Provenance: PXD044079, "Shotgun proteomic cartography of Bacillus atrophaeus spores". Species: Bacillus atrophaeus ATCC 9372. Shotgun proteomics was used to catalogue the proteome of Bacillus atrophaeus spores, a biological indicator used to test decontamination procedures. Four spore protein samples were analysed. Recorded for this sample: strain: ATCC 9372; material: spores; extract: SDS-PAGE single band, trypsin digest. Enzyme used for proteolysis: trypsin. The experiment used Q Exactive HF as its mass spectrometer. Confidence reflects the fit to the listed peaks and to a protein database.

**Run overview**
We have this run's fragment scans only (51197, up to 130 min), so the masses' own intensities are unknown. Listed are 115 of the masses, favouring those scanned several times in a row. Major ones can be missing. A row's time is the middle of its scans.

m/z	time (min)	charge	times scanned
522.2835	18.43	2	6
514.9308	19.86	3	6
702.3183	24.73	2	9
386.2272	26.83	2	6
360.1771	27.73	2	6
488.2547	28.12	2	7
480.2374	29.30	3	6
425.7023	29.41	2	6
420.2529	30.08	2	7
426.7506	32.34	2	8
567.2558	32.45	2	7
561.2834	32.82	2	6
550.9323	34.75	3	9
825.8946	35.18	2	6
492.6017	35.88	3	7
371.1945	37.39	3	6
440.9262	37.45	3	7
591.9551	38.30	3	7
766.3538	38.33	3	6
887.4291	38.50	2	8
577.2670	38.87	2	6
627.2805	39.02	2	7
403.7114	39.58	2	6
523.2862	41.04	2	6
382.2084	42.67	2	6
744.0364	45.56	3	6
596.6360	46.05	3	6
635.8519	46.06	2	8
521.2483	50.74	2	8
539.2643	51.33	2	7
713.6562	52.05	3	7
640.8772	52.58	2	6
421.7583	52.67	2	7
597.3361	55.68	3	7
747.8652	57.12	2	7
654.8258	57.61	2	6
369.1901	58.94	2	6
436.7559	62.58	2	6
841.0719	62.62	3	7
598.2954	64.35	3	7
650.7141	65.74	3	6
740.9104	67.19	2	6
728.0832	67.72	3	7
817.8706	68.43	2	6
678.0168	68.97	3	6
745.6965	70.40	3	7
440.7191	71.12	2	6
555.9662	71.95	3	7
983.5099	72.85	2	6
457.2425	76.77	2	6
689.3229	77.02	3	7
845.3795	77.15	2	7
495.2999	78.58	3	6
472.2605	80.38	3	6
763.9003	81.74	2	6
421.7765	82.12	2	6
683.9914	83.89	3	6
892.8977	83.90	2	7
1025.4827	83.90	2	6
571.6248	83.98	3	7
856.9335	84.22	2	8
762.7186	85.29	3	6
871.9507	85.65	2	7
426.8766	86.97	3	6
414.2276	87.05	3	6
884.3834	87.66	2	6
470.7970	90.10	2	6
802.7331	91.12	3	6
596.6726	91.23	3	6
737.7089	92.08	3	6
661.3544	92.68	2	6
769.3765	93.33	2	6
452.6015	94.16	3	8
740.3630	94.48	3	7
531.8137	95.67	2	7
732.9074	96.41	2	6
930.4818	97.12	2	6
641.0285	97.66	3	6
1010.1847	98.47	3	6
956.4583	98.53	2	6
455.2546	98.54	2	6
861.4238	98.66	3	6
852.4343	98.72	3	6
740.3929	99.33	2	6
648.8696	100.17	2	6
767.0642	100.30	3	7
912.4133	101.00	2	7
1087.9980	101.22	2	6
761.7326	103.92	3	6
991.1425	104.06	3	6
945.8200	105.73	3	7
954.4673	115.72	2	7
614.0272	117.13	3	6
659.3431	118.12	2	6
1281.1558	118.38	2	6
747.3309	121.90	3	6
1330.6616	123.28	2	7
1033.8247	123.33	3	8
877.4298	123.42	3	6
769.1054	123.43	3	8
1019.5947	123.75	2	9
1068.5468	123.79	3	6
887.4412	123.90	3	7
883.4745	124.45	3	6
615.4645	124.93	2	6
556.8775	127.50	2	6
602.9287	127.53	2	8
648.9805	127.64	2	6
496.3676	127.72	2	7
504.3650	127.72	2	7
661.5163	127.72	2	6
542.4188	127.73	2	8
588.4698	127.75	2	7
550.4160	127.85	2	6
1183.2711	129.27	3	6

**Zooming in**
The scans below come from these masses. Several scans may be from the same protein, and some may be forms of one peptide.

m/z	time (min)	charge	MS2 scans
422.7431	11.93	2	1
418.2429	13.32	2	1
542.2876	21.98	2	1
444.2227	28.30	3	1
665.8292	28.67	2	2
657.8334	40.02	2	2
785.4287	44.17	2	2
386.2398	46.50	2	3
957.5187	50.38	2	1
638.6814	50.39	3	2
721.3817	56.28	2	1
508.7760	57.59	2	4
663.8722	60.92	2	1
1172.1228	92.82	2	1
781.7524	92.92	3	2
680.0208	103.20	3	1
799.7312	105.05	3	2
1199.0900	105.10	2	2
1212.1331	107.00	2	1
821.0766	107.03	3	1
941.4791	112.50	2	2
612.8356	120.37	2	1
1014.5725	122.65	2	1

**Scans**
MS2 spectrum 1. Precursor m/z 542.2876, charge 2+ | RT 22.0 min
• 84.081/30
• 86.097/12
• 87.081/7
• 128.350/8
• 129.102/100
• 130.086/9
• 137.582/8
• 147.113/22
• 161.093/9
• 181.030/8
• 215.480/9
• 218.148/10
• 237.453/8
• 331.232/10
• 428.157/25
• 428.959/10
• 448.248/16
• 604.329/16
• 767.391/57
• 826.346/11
What each peak is: {"y1+ +K": 147.113, "y2+ +A": 218.148, "y3+ +L": 331.232, "y6+ +ASD": 604.329, "y7+ +Y": 767.391, "y8++ +K": 448.248, "y1-H2O+": 129.102, "y1-NH3+": 130.086, "a2+": 161.093, "imm K-NH3": 84.081, "imm L/I": 86.097}
Proposed peptides: {"STKYASDLAK": "very high"}

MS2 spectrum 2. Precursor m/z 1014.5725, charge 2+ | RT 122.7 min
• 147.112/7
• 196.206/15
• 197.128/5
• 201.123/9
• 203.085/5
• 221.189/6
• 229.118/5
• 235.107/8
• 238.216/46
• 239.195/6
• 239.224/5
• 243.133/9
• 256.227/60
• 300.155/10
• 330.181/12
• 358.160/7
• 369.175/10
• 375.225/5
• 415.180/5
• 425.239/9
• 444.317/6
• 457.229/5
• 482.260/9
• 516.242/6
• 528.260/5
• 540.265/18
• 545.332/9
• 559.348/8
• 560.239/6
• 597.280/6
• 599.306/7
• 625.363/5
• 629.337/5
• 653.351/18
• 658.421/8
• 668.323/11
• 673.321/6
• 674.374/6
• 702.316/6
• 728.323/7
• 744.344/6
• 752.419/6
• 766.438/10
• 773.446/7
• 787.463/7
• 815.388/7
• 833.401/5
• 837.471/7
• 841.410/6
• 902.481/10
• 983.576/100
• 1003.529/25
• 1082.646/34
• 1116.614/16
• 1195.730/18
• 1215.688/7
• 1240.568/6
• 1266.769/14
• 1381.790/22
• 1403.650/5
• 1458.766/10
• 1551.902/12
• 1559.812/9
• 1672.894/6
What each peak is: {"y1+ +K": 147.112, "y4+ +IIA": 444.317, "y5+ +D": 559.348, "y6+ +D": 674.374, "y7+ +L": 787.463, "y9+ +PV": 983.576, "y10+ +V": 1082.646, "y11+ +L": 1195.730, "y12+ +A": 1266.769, "y13+ +D": 1381.790, "y15+ +GL": 1551.902, "b2+ +FS": 235.107, "b8+": 833.401, "y2-NH3+": 201.123, "b3-H2O+": 330.181, "b5-H2O+": 516.242, "b6-H2O+": 629.337, "b7-H2O+": 744.344, "b8-H2O+": 815.388, "internal IEG": 300.155, "internal EGLD": 415.180, "internal PVLD": 425.239, "internal LDDI": 457.229, "internal PVLDD": 540.265, "internal PVLDDI": 653.351}
Proposed peptides: {"FSIEGLDALVPVLDDIIAK": "high"}

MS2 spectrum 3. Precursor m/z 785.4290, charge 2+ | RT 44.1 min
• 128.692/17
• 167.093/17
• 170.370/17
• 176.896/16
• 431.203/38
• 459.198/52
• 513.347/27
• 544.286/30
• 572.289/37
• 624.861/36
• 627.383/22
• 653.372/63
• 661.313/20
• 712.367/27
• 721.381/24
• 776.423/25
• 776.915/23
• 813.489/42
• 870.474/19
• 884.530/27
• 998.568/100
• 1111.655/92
What each peak is: {"y4+": 513.347, "y5+ +N": 627.383, "y7+ +SV": 813.489, "y8+ +A": 884.530, "y9+ +N": 998.568, "y10+ +L": 1111.655, "y11++ +H": 624.861, "y12++ +G": 653.372, "b4+": 459.198, "b5+ +L": 572.289, "b13++": 712.367, "a4+": 431.203, "a5+": 544.286, "precursor-H2O++": 776.423, "precursor-NH3++": 776.915}
Proposed peptides: {"TYGHLNASVNPLRK": "very high"}

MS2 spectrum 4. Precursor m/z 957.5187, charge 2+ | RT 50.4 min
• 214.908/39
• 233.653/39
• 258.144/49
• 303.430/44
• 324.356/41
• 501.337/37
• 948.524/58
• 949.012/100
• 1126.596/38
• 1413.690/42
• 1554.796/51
What each peak is: {"y4+": 501.337, "b11+": 1126.596, "b14+ +TAD": 1413.690, "y2-NH3+": 258.144, "precursor-H2O++": 948.524, "precursor-NH3++": 949.012}
Proposed peptides: {"EASGTKEPGRITADLIQK": "low"}

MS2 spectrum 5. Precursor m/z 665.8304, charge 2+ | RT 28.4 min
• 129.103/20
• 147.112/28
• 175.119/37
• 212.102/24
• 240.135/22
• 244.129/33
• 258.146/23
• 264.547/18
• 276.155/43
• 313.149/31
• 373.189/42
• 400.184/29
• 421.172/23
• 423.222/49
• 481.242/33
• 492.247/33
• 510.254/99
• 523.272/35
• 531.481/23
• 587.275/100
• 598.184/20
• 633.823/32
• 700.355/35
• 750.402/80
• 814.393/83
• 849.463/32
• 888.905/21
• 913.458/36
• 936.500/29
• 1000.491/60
What each peak is: {"y1+ +R": 175.119, "y5+": 587.275, "y6+ +I": 700.355, "y7+ +N": 814.393, "y8+ +V": 913.458, "y9+ +S": 1000.491, "y5-CH4SO+": 523.272, "y7-CH4SO+": 750.402, "y8-CH4SO+": 849.463, "y9-CH4SO+": 936.500, "y9-NH3++": 492.247, "b3-H2O+": 212.102, "b4-H2O+": 313.149, "b5-H2O+": 400.184}
Proposed peptides: {"AGTTSVNIGM(ox)AHR": "very high"}

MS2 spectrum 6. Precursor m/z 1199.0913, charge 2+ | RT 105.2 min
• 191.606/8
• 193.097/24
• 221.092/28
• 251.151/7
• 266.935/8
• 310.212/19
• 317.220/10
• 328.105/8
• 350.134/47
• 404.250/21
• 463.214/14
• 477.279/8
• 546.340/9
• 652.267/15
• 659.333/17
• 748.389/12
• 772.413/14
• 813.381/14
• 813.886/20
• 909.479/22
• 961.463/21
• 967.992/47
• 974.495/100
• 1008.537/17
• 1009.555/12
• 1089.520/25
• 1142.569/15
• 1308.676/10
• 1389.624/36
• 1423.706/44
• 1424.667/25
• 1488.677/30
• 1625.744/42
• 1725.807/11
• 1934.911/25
What each peak is: {"y3+ +AVK": 317.220, "y4+ +S": 404.250, "y7+ +AC(cam)L": 748.389, "y9+ +PE": 974.495, "y10+ +D": 1089.520, "y13+ +NAD": 1389.624, "y14+ +V": 1488.677, "y15+ +H": 1625.744, "y15++": 813.381, "y18++ +PIV": 967.992, "b2+ +GY": 221.092, "b3+ +E": 350.134, "b4+ +I": 463.214, "b7+ +PIV": 772.413, "b8+ +H": 909.479, "b9+ +V": 1008.537, "b12+ +NAD": 1308.676, "b13+ +D": 1423.706, "a2+": 193.097, "internal PIV": 310.212, "internal PIVHV": 546.340, "y15++ M+1": 813.886}
Proposed peptides: {"GYEIPIVHVNADDPEAC(cam)LSAVK": "very high"}

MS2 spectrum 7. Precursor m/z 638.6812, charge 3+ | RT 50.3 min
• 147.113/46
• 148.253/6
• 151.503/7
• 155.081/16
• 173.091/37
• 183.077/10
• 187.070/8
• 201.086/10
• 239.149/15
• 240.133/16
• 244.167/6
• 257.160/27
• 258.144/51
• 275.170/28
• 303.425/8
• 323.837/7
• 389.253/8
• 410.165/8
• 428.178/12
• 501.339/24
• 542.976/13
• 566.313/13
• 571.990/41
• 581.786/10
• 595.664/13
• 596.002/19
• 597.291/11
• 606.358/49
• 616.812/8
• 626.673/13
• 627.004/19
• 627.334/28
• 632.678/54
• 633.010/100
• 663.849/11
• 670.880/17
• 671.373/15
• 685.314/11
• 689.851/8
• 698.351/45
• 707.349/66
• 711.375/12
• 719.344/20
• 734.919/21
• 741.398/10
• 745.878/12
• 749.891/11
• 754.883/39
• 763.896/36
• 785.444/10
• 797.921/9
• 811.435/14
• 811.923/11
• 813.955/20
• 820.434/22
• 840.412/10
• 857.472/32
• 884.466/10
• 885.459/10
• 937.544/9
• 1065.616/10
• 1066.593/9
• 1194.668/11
What each peak is: {"y1+ +K": 147.113, "y2+ +Q": 275.170, "y4+ +LI": 501.339, "y11++": 606.358, "y12++ +E": 670.880, "y13++ +K": 734.919, "y14++ +T": 785.444, "y15++ +G": 813.955, "y15+++": 542.976, "y16++ +S": 857.472, "y16+++": 571.990, "y17+++ +A": 595.664, "b2+ +EA": 201.086, "b14++": 707.349, "b15++ +L": 763.896, "b16++ +I": 820.434, "b17++ +Q": 884.466, "y2-H2O+": 257.160, "y2-NH3+": 258.144, "y11-NH3+": 1194.668, "b2-H2O+": 183.077, "b5-H2O+": 428.178, "b7-H2O+": 685.314, "b14-H2O++": 698.351, "b15-H2O++": 754.883, "b16-H2O++": 811.435, "b16-NH3++": 811.923, "a2+": 173.091, "precursor-H2O+++": 632.678, "precursor-NH3+++": 633.010, "internal PG": 155.081, "internal AD": 187.070, "y17+++ M+1": 596.002}
Proposed peptides: {"EASGTKEPGRITADLIQK": "very high"}

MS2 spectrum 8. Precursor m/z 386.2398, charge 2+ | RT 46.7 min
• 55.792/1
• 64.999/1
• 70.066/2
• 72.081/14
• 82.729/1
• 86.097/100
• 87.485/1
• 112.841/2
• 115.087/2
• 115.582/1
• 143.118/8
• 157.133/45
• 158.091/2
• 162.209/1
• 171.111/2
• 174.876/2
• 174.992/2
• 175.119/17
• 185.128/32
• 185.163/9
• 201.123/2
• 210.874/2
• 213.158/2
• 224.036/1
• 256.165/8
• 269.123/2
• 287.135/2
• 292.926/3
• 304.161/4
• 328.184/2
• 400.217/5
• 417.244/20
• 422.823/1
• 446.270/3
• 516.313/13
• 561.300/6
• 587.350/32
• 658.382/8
What each peak is: {"y1+ +R": 175.119, "y2+ +E": 304.161, "y3+ +L": 417.244, "y4+ +V": 516.313, "y5+ +A": 587.350, "y6+ +A": 658.382, "b2+ +LA": 185.128, "b3+ +A": 256.165, "y1-NH3+": 158.091, "y2-NH3+": 287.135, "y3-NH3+": 400.217, "a2+": 157.133, "internal AV-CO": 143.118, "internal AV": 171.111, "internal VL-CO": 185.163, "internal VL": 213.158, "imm V": 72.081, "imm L/I": 86.097}
Proposed peptides: {"LAAVLER": "very high"}

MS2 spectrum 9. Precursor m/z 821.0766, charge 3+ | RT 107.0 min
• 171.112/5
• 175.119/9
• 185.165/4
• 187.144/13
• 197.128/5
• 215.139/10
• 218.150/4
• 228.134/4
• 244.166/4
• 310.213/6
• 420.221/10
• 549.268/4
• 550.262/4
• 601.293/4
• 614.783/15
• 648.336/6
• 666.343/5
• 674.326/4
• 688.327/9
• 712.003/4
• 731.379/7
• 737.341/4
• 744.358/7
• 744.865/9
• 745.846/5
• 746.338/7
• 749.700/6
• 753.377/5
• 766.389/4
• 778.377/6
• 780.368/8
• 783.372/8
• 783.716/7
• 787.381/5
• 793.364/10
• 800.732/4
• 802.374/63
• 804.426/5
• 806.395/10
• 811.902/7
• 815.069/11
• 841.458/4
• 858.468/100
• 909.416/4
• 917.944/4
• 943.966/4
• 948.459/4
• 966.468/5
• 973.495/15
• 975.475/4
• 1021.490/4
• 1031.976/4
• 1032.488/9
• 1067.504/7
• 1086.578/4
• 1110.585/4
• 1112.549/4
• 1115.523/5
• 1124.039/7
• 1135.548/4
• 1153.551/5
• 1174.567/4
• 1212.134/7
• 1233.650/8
What each peak is: {"y1+ +R": 175.119, "y4+ +GST": 420.221, "y5+ +E": 549.268, "y6+ +V": 648.336, "y8+ +PI": 858.468, "y9+ +D": 973.495, "y10+ +I": 1086.578, "y11+ +F": 1233.650, "y16++": 917.944, "y18++ +NN": 1031.976, "y19++ +A": 1067.504, "y19+++": 712.003, "y20++ +L": 1124.039, "y20+++": 749.700, "y21++ +T": 1174.567, "b2+ +IT": 215.139, "b11++": 614.783, "b12++ +F": 688.327, "b13++ +I": 744.865, "b14++ +D": 802.374, "b18++": 1021.490, "y16-NH3++": 909.416, "y17-NH3++": 966.468, "y20-NH3++": 1115.523, "b2-H2O+": 197.128, "b3-H2O+": 310.213, "b14-H2O++": 793.364, "b17-NH3++": 948.459, "b21-NH3++": 1135.548, "a2+": 187.144, "precursor-H2O+++": 815.069}
Proposed peptides: {"ITLANNPSHLEFIDPIVEGSTR and a potassium ion in place of a proton (+37.956 Da), position not fixed by the fragments": "high"}

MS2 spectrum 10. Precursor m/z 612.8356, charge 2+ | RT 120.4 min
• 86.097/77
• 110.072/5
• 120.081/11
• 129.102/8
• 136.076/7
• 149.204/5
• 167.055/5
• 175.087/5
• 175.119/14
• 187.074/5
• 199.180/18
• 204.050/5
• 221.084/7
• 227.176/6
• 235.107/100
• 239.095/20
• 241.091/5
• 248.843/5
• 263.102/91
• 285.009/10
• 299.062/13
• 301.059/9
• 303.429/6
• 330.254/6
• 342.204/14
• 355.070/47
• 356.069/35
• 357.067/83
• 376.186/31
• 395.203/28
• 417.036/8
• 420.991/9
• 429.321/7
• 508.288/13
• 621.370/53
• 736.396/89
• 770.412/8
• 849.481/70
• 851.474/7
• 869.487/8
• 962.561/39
What each peak is: {"y1+ +R": 175.119, "y3+ +GY": 395.203, "y4+ +I": 508.288, "y5+ +L": 621.370, "y6+ +D": 736.396, "y7+ +I": 849.481, "y8+ +L": 962.561, "b2+ +DF": 263.102, "b3+ +L": 376.186, "a2+": 235.107, "internal LI-CO": 199.180, "internal LI": 227.176, "internal LID": 342.204, "imm L/I": 86.097, "imm F": 120.081, "imm Y": 136.076}
Proposed peptides: {"DFLIDLIGYR": "very high"}

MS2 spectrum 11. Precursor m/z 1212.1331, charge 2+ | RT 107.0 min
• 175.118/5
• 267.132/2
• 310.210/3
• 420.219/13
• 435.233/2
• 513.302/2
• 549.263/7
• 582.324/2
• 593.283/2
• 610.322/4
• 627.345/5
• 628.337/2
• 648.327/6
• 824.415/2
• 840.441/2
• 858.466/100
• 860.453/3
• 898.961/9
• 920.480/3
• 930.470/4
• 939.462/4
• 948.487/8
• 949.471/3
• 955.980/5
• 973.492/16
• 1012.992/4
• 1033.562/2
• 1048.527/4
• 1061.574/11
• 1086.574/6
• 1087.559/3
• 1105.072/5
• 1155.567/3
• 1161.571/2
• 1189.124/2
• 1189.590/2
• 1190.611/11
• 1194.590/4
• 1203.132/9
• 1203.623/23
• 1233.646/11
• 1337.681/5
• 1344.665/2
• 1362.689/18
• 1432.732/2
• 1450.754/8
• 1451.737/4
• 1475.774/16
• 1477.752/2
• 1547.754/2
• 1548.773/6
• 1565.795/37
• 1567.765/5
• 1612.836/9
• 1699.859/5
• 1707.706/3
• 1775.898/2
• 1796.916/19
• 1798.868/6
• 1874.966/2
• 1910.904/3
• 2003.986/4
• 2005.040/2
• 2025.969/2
Against scan 9, the neutral mass is about 37.96 Da lighter. Shared peaks include scan 9's y1+, y4+, y5+, y6+, y8+, y9+, y10+ and y11+. Moved by the same mass, divided by the ion's charge: scan 9's y16++ to 898.961, y18++ to 1012.992, y19++ to 1048.527, y20++ to 1105.072.
What each peak is: {"y1+ +R": 175.118, "y4+ +GST": 420.219, "y5+ +E": 549.263, "y6+ +V": 648.327, "y8+ +PI": 858.466, "y9+ +D": 973.492, "y10+ +I": 1086.574, "y11+ +F": 1233.646, "y12+ +E": 1362.689, "y13+ +L": 1475.774, "y14+ +H": 1612.836, "y15+ +S": 1699.859, "y16+ +P": 1796.916, "y16++": 898.961, "y17++ +N": 955.980, "y18++ +N": 1012.992, "y19++ +A": 1048.527, "y20++ +L": 1105.072, "b5+": 513.302, "b6+ +N": 627.345, "b9+ +PSH": 948.487, "b10+ +L": 1061.574, "b11+ +E": 1190.611, "b12+ +F": 1337.681, "b13+ +I": 1450.754, "b14+ +D": 1565.795, "y12-H2O+": 1344.665, "b3-H2O+": 310.210, "b6-NH3+": 610.322, "b9-H2O+": 930.470, "b14-NH3+": 1548.773, "precursor-H2O++": 1203.132, "precursor-NH3++": 1203.623, "internal PSHL": 435.233}
Proposed peptides: {"ITLANNPSHLEFIDPIVEGSTR": "very high"}

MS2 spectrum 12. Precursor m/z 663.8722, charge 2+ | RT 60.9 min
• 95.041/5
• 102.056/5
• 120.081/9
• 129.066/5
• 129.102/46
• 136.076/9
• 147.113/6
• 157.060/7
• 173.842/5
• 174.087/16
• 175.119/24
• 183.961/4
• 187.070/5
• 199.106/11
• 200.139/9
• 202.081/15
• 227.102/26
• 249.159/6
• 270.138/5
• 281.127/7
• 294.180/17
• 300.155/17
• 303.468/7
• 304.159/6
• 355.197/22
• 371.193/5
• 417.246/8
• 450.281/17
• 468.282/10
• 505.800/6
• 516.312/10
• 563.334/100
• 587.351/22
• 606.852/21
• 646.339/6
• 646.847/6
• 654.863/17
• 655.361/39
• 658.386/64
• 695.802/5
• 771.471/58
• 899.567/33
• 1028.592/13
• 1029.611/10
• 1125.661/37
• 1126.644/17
Compared with scan 8, the neutral mass is about 555.26 Da heavier. Shared peaks include that scan's y1+, y2+, y3+, y4+, y5+ and y6+.
What each peak is: {"y1+ +R": 175.119, "y2+ +E": 304.159, "y3+ +L": 417.246, "y4+ +V": 516.312, "y5+ +A": 587.351, "y6+ +A": 658.386, "y7+ +L": 771.471, "y8+ +K": 899.567, "y8++": 450.281, "y9+ +E": 1028.592, "y10+ +P": 1125.661, "y10++": 563.334, "y11++ +S": 606.852, "b2+ +NS": 202.081, "y9-H2O++": 505.800, "b3-H2O+": 281.127, "a2+": 174.087, "precursor-H2O++": 654.863, "precursor-NH3++": 655.361, "internal PE-CO": 199.106, "internal PE": 227.102, "internal PEK": 355.197, "internal PEKL": 468.282, "imm E": 102.056}
Proposed peptides: {"NSPEKLAAVLER": "very high"}

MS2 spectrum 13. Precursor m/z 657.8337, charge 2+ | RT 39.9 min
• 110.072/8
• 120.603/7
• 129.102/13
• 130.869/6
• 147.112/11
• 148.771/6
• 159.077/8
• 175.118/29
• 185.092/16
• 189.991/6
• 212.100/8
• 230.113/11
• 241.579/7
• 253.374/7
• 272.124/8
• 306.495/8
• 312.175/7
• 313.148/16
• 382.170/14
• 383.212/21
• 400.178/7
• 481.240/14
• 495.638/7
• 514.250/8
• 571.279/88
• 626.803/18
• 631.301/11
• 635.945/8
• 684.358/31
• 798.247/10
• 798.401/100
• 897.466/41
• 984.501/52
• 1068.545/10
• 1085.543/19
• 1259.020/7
Against scan 5, this peptide measures about 15.99 Da lighter. The peaks in common include scan 5's y1+. Shifted by that mass: scan 5's y5+ to 571.279, y6+ to 684.358, y7+ to 798.401, y8+ to 897.466, y9+ to 984.501.
What each peak is: {"y1+ +R": 175.118, "y2+ +H": 312.175, "y3+ +A": 383.212, "y4+ +M": 514.250, "y5+ +G": 571.279, "y6+ +I": 684.358, "y7+ +N": 798.401, "y8+ +V": 897.466, "y9+ +S": 984.501, "y10+ +T": 1085.543, "b3+ +AGT": 230.113, "b7+": 631.301, "b3-H2O+": 212.100, "b4-H2O+": 313.148, "b5-H2O+": 400.178, "internal GT": 159.077, "imm H": 110.072}
Proposed peptides: {"AGTTSVNIGMAHR": "very high"}

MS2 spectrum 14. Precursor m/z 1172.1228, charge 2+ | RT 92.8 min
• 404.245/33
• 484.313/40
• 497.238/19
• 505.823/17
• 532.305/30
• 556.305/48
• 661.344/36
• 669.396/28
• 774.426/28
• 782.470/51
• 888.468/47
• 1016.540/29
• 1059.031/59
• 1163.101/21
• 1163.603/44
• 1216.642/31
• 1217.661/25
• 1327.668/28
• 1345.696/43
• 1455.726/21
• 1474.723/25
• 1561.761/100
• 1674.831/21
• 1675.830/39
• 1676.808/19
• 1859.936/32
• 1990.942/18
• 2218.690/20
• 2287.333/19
What each peak is: {"y4+": 404.245, "y5+ +Q": 532.305, "y6+ +E": 661.344, "y7+ +I": 774.426, "y8+ +N": 888.468, "y9+ +Q": 1016.540, "y11+ +TV": 1216.642, "y12+ +E": 1345.696, "y13+ +E": 1474.723, "y14+ +S": 1561.761, "y15+ +I": 1674.831, "y17+ +GQ": 1859.936, "y19++ +KE": 1059.031, "b4+": 484.313, "b6+ +GQ": 669.396, "b7+ +I": 782.470, "y12-H2O+": 1327.668, "precursor-H2O++": 1163.101, "precursor-NH3++": 1163.603, "y15+ M+1": 1675.830}
Proposed peptides: {"LIKEGQISEETVQNIEQSVAK": "very high"}

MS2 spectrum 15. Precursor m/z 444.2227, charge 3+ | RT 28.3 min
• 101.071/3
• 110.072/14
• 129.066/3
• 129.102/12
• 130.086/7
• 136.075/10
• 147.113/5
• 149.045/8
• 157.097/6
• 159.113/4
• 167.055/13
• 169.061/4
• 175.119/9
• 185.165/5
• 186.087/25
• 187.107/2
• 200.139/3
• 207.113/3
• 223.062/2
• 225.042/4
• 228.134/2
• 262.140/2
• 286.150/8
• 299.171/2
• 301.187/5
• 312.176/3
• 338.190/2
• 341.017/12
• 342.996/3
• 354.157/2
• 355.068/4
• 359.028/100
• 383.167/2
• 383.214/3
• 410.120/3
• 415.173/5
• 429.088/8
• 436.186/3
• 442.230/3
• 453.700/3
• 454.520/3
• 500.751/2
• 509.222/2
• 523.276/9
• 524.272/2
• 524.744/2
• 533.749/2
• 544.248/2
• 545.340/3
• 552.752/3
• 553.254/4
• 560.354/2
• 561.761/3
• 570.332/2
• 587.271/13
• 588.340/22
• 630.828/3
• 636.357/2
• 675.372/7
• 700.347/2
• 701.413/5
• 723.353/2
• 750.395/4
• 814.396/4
Same neutral mass as scan 5, at another charge and at about the same time. Shared peaks include that scan's y1+, y5+, y6+ and y7+.
What each peak is: {"y1+ +R": 175.119, "y2+ +H": 312.176, "y3+ +A": 383.214, "y5+ +GM(ox)": 587.271, "y6+ +I": 700.347, "y7+ +N": 814.396, "y9++ +SV": 500.751, "b2+ +AG": 129.066, "y5-CH4SO+": 523.276, "y6-CH4SO+": 636.357, "y7-CH4SO+": 750.395, "a2+": 101.071, "imm H": 110.072}
Proposed peptides: {"AGTTSVNIGM(ox)AHR": "high"}

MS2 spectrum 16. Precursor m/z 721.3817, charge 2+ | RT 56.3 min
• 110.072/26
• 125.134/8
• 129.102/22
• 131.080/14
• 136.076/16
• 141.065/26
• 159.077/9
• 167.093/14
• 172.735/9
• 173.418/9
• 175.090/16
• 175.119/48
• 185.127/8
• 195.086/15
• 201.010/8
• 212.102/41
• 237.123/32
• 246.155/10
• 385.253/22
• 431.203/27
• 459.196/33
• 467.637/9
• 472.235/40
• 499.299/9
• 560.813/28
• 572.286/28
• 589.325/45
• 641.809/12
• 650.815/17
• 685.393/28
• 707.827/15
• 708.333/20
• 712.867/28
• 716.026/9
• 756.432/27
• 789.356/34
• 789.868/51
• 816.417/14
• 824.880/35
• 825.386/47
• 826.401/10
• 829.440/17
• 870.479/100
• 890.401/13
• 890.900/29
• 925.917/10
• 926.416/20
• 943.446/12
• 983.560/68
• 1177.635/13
Compared with scan 3, this peptide measures about 128.09 Da lighter. Recurring here: scan 3's b4+ and b5+. Moved by the same mass: scan 3's y4+ to 385.253 (y3+ here), y5+ to 499.299 (y4+ here), y7+ to 685.393 (y6+ here), y8+ to 756.432 (y7+ here), y9+ to 870.479 (y8+ here).
What each peak is: {"y1+ +R": 175.119, "y3+ +PL": 385.253, "y4+ +N": 499.299, "y6+ +SV": 685.393, "y7+ +A": 756.432, "y8+ +N": 870.479, "y9+ +L": 983.560, "y10++ +H": 560.813, "y11+ +G": 1177.635, "y11++": 589.325, "b4+": 459.196, "b5+ +L": 572.286, "b9+": 943.446, "b9++": 472.235, "a2+": 237.123, "a4+": 431.203, "precursor-NH3++": 712.867, "internal AS-CO": 131.080, "internal AS-H2O": 141.065, "internal AS": 159.077, "internal GH-CO": 167.093, "internal GH": 195.086, "internal NP": 212.102, "imm H": 110.072, "imm Y": 136.076}
Proposed peptides: {"TYGHLNASVNPLR": "very high"}

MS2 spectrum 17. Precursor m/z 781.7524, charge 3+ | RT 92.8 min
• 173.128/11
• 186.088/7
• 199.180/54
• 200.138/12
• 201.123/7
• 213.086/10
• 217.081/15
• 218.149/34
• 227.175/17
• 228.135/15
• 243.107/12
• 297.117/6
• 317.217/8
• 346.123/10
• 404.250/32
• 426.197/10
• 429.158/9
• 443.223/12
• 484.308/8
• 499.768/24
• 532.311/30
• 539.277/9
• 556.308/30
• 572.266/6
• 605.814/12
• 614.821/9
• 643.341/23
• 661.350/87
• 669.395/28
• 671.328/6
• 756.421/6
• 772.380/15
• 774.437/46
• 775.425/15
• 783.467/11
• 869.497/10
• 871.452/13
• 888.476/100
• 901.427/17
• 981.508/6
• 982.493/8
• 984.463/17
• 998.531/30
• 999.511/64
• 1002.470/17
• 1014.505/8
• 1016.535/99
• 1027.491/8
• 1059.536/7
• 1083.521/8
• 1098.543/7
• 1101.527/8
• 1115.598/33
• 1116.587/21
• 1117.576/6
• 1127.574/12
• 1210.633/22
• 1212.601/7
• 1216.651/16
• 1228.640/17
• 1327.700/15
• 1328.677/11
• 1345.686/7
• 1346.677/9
Same neutral mass as scan 14, at another charge and at about the same time. Shared peaks include scan 14's y4+, y5+, y6+, y7+, y8+, y9+, y11+ and y12+.
What each peak is: {"y2+ +AK": 218.149, "y3+ +V": 317.217, "y4+ +S": 404.250, "y5+ +Q": 532.311, "y6+ +E": 661.350, "y7+ +I": 774.437, "y8+ +N": 888.476, "y9+ +Q": 1016.535, "y10+ +V": 1115.598, "y11+ +T": 1216.651, "y12+ +E": 1345.686, "b2+ +LI": 227.175, "b4+ +KE": 484.308, "b6+ +GQ": 669.395, "b8+ +IS": 869.497, "b10+ +EE": 1127.574, "b11+ +T": 1228.640, "b11++": 614.821, "b12+ +V": 1327.700, "y2-H2O+": 200.138, "y2-NH3+": 201.123, "y6-H2O+": 643.341, "y7-H2O+": 756.421, "y8-NH3+": 871.452, "y9-H2O+": 998.531, "y9-NH3+": 999.511, "y9-H2O++": 499.768, "y12-NH3+": 1328.677, "y14-H2O++": 772.380, "b9-NH3+": 981.508, "b11-H2O+": 1210.633, "b11-H2O++": 605.814, "a2+": 199.180, "internal GQ": 186.088, "internal SE": 217.081, "internal VQ": 228.135, "internal QN": 243.107, "internal SEE": 346.123, "internal KEGQ": 443.223}
Proposed peptides: {"LIKEGQISEETVQNIEQSVAK": "very high"}

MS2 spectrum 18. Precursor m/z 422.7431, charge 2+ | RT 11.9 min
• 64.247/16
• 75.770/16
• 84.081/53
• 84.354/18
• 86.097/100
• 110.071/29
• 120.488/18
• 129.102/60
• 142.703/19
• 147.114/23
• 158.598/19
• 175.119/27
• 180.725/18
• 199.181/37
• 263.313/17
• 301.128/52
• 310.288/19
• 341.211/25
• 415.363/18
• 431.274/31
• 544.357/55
What each peak is: {"y1+ +R": 175.119, "y4+ +GAK": 431.274, "y5+ +L": 544.357, "y6++ +H": 341.211, "b2+ +YH": 301.128, "imm K-NH3": 84.081, "imm L/I": 86.097, "imm H": 110.071}
Proposed peptides: {"YHLGAKR": "very high"}

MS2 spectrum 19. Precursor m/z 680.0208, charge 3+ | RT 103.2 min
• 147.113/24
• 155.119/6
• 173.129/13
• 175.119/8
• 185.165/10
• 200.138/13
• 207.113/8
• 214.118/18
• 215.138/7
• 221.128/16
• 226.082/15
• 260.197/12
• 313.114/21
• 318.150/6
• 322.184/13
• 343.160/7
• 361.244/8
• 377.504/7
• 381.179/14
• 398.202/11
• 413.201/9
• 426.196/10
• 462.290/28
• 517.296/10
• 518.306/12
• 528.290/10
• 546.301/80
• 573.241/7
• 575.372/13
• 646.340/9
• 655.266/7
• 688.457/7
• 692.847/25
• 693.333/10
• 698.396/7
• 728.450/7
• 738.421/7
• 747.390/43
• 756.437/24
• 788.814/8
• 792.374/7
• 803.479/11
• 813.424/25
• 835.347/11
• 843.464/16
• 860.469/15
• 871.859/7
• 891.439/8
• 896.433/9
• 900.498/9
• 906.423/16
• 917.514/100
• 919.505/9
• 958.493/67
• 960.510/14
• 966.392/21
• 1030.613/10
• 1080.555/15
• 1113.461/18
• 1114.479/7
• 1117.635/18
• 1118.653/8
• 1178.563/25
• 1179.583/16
What each peak is: {"y1+ +K": 147.113, "y2+ +I": 260.197, "y4+ +QE": 517.296, "y5+ +E": 646.340, "y6+ +T": 747.390, "y7+ +L": 860.469, "y9+ +YG": 1080.555, "b4+": 546.301, "b5++ +P": 322.184, "b6+ +L": 756.437, "b7+ +S": 843.464, "b8+ +D": 958.493, "b10+ +YG": 1178.563, "b4-H2O+": 528.290, "b6-H2O+": 738.421, "a4+": 518.306, "internal PLSD": 413.201}
Proposed peptides: {"RELFPLSDYGLTEQEIK": "very high"}

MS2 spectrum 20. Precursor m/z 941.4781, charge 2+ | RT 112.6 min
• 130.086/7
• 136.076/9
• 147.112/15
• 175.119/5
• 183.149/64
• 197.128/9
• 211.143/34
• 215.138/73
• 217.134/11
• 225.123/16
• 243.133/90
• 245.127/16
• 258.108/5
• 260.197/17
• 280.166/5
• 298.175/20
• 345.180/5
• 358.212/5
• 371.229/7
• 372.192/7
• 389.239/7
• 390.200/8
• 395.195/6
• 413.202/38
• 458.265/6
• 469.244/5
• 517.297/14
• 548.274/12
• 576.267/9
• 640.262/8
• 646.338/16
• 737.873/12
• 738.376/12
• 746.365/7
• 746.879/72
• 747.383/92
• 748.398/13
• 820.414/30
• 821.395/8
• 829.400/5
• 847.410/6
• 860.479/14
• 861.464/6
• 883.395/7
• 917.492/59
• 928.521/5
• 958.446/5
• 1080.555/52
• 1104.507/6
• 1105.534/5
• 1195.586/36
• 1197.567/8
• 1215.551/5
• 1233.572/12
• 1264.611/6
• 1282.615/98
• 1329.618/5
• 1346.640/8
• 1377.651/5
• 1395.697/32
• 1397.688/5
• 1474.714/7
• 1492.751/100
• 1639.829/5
Relative to scan 19, the neutral mass is about 156.10 Da lighter. The peaks in common include scan 19's y1+, y2+, y4+, y5+, y6+, y7+ and y9+. Shifted by that mass: scan 19's b4+ to 390.200 (b3+ here).
What each peak is: {"y1+ +K": 147.112, "y2+ +I": 260.197, "y3+ +E": 389.239, "y4+ +Q": 517.297, "y5+ +E": 646.338, "y6+ +T": 747.383, "y7+ +L": 860.479, "y8+ +G": 917.492, "y9+ +Y": 1080.555, "y10+ +D": 1195.586, "y11+ +S": 1282.615, "y12+ +L": 1395.697, "y13+ +P": 1492.751, "y13++": 746.879, "y14+ +F": 1639.829, "y14++": 820.414, "b2+ +EL": 243.133, "b3+ +F": 390.200, "y1-NH3+": 130.086, "y3-H2O+": 371.229, "y11-H2O+": 1264.611, "y13-H2O++": 737.873, "b2-H2O+": 225.123, "b3-H2O+": 372.192, "b4-H2O+": 469.244, "a2+": 215.138, "internal PL-CO": 183.149, "internal PL": 211.143, "internal FP-CO": 217.134, "internal FP": 245.127, "internal EQ": 258.108, "internal PLS-H2O": 280.166, "internal PLS": 298.175, "internal LFP": 358.212, "internal PLSD": 413.202, "internal PLSDY": 576.267, "imm Y": 136.076, "y13-H2O++ M+1": 738.376}
Proposed peptides: {"ELFPLSDYGLTEQEIK": "very high"}

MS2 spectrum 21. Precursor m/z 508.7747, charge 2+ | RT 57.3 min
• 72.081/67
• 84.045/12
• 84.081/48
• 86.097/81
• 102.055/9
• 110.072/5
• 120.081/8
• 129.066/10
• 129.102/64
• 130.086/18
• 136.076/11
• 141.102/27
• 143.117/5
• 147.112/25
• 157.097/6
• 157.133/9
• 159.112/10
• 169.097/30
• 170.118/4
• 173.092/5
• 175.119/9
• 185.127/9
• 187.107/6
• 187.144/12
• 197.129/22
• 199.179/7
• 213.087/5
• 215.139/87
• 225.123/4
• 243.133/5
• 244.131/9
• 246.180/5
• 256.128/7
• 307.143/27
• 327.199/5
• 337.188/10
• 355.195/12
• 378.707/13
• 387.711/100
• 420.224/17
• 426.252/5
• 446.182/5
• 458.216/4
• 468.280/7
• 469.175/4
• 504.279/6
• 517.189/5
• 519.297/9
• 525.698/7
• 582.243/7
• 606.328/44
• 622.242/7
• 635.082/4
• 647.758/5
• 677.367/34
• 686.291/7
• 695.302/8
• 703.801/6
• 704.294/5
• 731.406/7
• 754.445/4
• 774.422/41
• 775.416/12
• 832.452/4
What each peak is: {"y1+ +K": 147.112, "y2+ +C(cam)": 307.143, "y3+ +I": 420.224, "y4+ +V": 519.297, "y5+ +S": 606.328, "y6+ +A": 677.367, "y7+ +P": 774.422, "y7++": 387.711, "b2+ +EI": 243.133, "y1-H2O+": 129.102, "y1-NH3+": 130.086, "y7-H2O++": 378.707, "b2-H2O+": 225.123, "a1+": 102.055, "a2+": 215.139, "internal PA-CO": 141.102, "internal SV-CO": 159.112, "internal PA": 169.097, "internal SV": 187.107, "internal PAS": 256.128, "internal PASV": 355.195, "internal PASVI": 468.280, "imm V": 72.081, "imm E-H2O": 84.045, "imm K-NH3": 84.081, "imm L/I": 86.097}
Proposed peptides: {"EIPASVIC(cam)K": "very high"}

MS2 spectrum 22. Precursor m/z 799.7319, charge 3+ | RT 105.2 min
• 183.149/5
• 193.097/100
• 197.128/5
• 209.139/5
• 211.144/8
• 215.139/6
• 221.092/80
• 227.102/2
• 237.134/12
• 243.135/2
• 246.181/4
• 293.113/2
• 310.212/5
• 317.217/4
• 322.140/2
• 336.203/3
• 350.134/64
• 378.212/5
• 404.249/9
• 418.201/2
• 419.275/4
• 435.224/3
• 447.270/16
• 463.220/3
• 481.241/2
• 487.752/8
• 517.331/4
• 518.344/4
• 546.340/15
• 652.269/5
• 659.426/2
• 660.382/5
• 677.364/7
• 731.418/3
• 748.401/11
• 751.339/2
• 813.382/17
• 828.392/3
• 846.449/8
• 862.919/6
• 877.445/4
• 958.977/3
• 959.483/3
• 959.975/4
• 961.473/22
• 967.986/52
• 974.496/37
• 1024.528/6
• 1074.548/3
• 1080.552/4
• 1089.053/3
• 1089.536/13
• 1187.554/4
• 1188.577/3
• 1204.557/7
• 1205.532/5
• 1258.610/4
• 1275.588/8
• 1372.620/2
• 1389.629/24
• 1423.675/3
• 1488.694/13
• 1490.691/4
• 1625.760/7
The same neutral mass as scan 6, in a different charge state and at about the same time. The peaks in common include that scan's y4+, y7+, y9+, y13+, y14+, y15+, y15++ and y18++.
What each peak is: {"y2+ +VK": 246.181, "y3+ +A": 317.217, "y4+ +S": 404.249, "y5+ +L": 517.331, "y6+ +C(cam)": 677.364, "y7+ +A": 748.401, "y8+ +E": 877.445, "y9+ +P": 974.496, "y9++": 487.752, "y11+ +DD": 1204.557, "y12+ +A": 1275.588, "y13+ +N": 1389.629, "y14+ +V": 1488.694, "y15+ +H": 1625.760, "y15++": 813.382, "y16++ +V": 862.919, "y18++ +PI": 967.986, "y19++ +I": 1024.528, "y20++ +E": 1089.053, "b2+ +GY": 221.092, "b3+ +E": 350.134, "b4+ +I": 463.220, "b13+": 1423.675, "y18-H2O++": 958.977, "a2+": 193.097, "a3+": 322.140, "a4+": 435.224, "internal IP-CO": 183.149, "internal VH-CO": 209.139, "internal IP": 211.144, "internal EI-CO": 215.139, "internal PE": 227.102, "internal VH": 237.134, "internal EI": 243.135, "internal YE": 293.113, "internal PIV": 310.212, "internal VHV": 336.203, "internal PIVH": 447.270, "internal PIVHV": 546.340, "internal PIVHVN": 660.382, "y18-H2O++ M+1": 959.483}
Proposed peptides: {"GYEIPIVHVNADDPEAC(cam)LSAVK": "very high"}

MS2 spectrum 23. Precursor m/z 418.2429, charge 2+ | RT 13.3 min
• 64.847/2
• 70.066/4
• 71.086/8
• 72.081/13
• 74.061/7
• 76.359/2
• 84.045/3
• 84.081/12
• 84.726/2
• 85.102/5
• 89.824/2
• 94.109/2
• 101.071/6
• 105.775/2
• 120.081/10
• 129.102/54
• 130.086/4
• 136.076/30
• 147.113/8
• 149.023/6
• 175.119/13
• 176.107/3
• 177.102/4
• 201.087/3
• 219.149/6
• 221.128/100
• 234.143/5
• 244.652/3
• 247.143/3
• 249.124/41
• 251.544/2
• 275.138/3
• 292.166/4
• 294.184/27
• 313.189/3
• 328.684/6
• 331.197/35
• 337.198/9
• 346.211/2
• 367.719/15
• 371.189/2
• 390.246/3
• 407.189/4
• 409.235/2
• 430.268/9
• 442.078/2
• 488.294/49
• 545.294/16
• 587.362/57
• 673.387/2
What each peak is: {"y1+ +R": 175.119, "y4+ +GQK": 488.294, "y4++": 244.652, "y5+ +V": 587.362, "y5++": 294.184, "y6++ +F": 367.719, "b2+ +TF": 249.124, "a1+": 74.061, "a2+": 221.128, "precursor-H2O++": 409.235, "internal FV-CO": 219.149, "internal FV": 247.143, "imm V": 72.081, "imm Q-NH3": 84.045, "imm K-NH3": 84.081, "imm Q": 101.071, "imm F": 120.081}
Proposed peptides: {"TFVGQKR": "high"}
Apparently also in the isolation window: YKDVPSK, charge 2, m/z 418.73; its peaks: y1+ 147.113, y2+ 234.143, b2+ 292.166, y3+ 331.197, b3+ 407.189, y4+ 430.268, y5+ 545.294, y6+ 673.387

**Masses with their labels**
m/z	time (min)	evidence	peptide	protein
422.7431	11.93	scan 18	YHLGAKR	sucA
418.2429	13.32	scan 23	TFVGQKR	sucA
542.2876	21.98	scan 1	STKYASDLAK	sucA
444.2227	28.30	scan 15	AGTTSVNIGM(ox)AHR	sucA
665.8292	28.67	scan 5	AGTTSVNIGM(ox)AHR	sucA
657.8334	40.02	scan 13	AGTTSVNIGMAHR	sucA
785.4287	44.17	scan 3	TYGHLNASVNPLRK	sucA
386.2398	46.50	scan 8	LAAVLER	sucA
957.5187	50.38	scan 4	EASGTKEPGRITADLIQK (uncertain)	sucA, if the peptide is right
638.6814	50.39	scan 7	EASGTKEPGRITADLIQK	sucA
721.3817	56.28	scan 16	TYGHLNASVNPLR	sucA
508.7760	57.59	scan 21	EIPASVIC(cam)K	sucA
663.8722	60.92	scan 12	NSPEKLAAVLER	sucA
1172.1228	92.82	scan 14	LIKEGQISEETVQNIEQSVAK	sucA
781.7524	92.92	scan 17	LIKEGQISEETVQNIEQSVAK	sucA
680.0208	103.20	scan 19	RELFPLSDYGLTEQEIK	sucA
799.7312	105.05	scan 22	GYEIPIVHVNADDPEAC(cam)LSAVK	sucA
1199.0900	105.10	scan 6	GYEIPIVHVNADDPEAC(cam)LSAVK	sucA
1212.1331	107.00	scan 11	ITLANNPSHLEFIDPIVEGSTR	sucA
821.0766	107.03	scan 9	ITLANNPSHLEFIDPIVEGSTR and a potassium ion in place of a proton (+37.956 Da), position not fixed by the fragments	sucA
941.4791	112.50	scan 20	ELFPLSDYGLTEQEIK	sucA
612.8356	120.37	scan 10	DFLIDLIGYR	sucA
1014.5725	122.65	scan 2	FSIEGLDALVPVLDDIIAK	sucA

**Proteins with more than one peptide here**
- Scans 1, 2, 3, 5, 6, 7, 8, 9, 10, 11, 12, 13, 14, 15, 16, 17, 18, 19, 20, 21, 22 and 23: 17 peptides of 2-oxoglutarate dehydrogenase E1 component (sucA, A0ABM5LXN8). These scans cover residues 57-74, 87-100, 105-130, 183-194, 208-233, 237-249, 297-303, 315-336, 409-440, 452-461 and 496-516 of its 944 residues. Scan 4 may belong here too.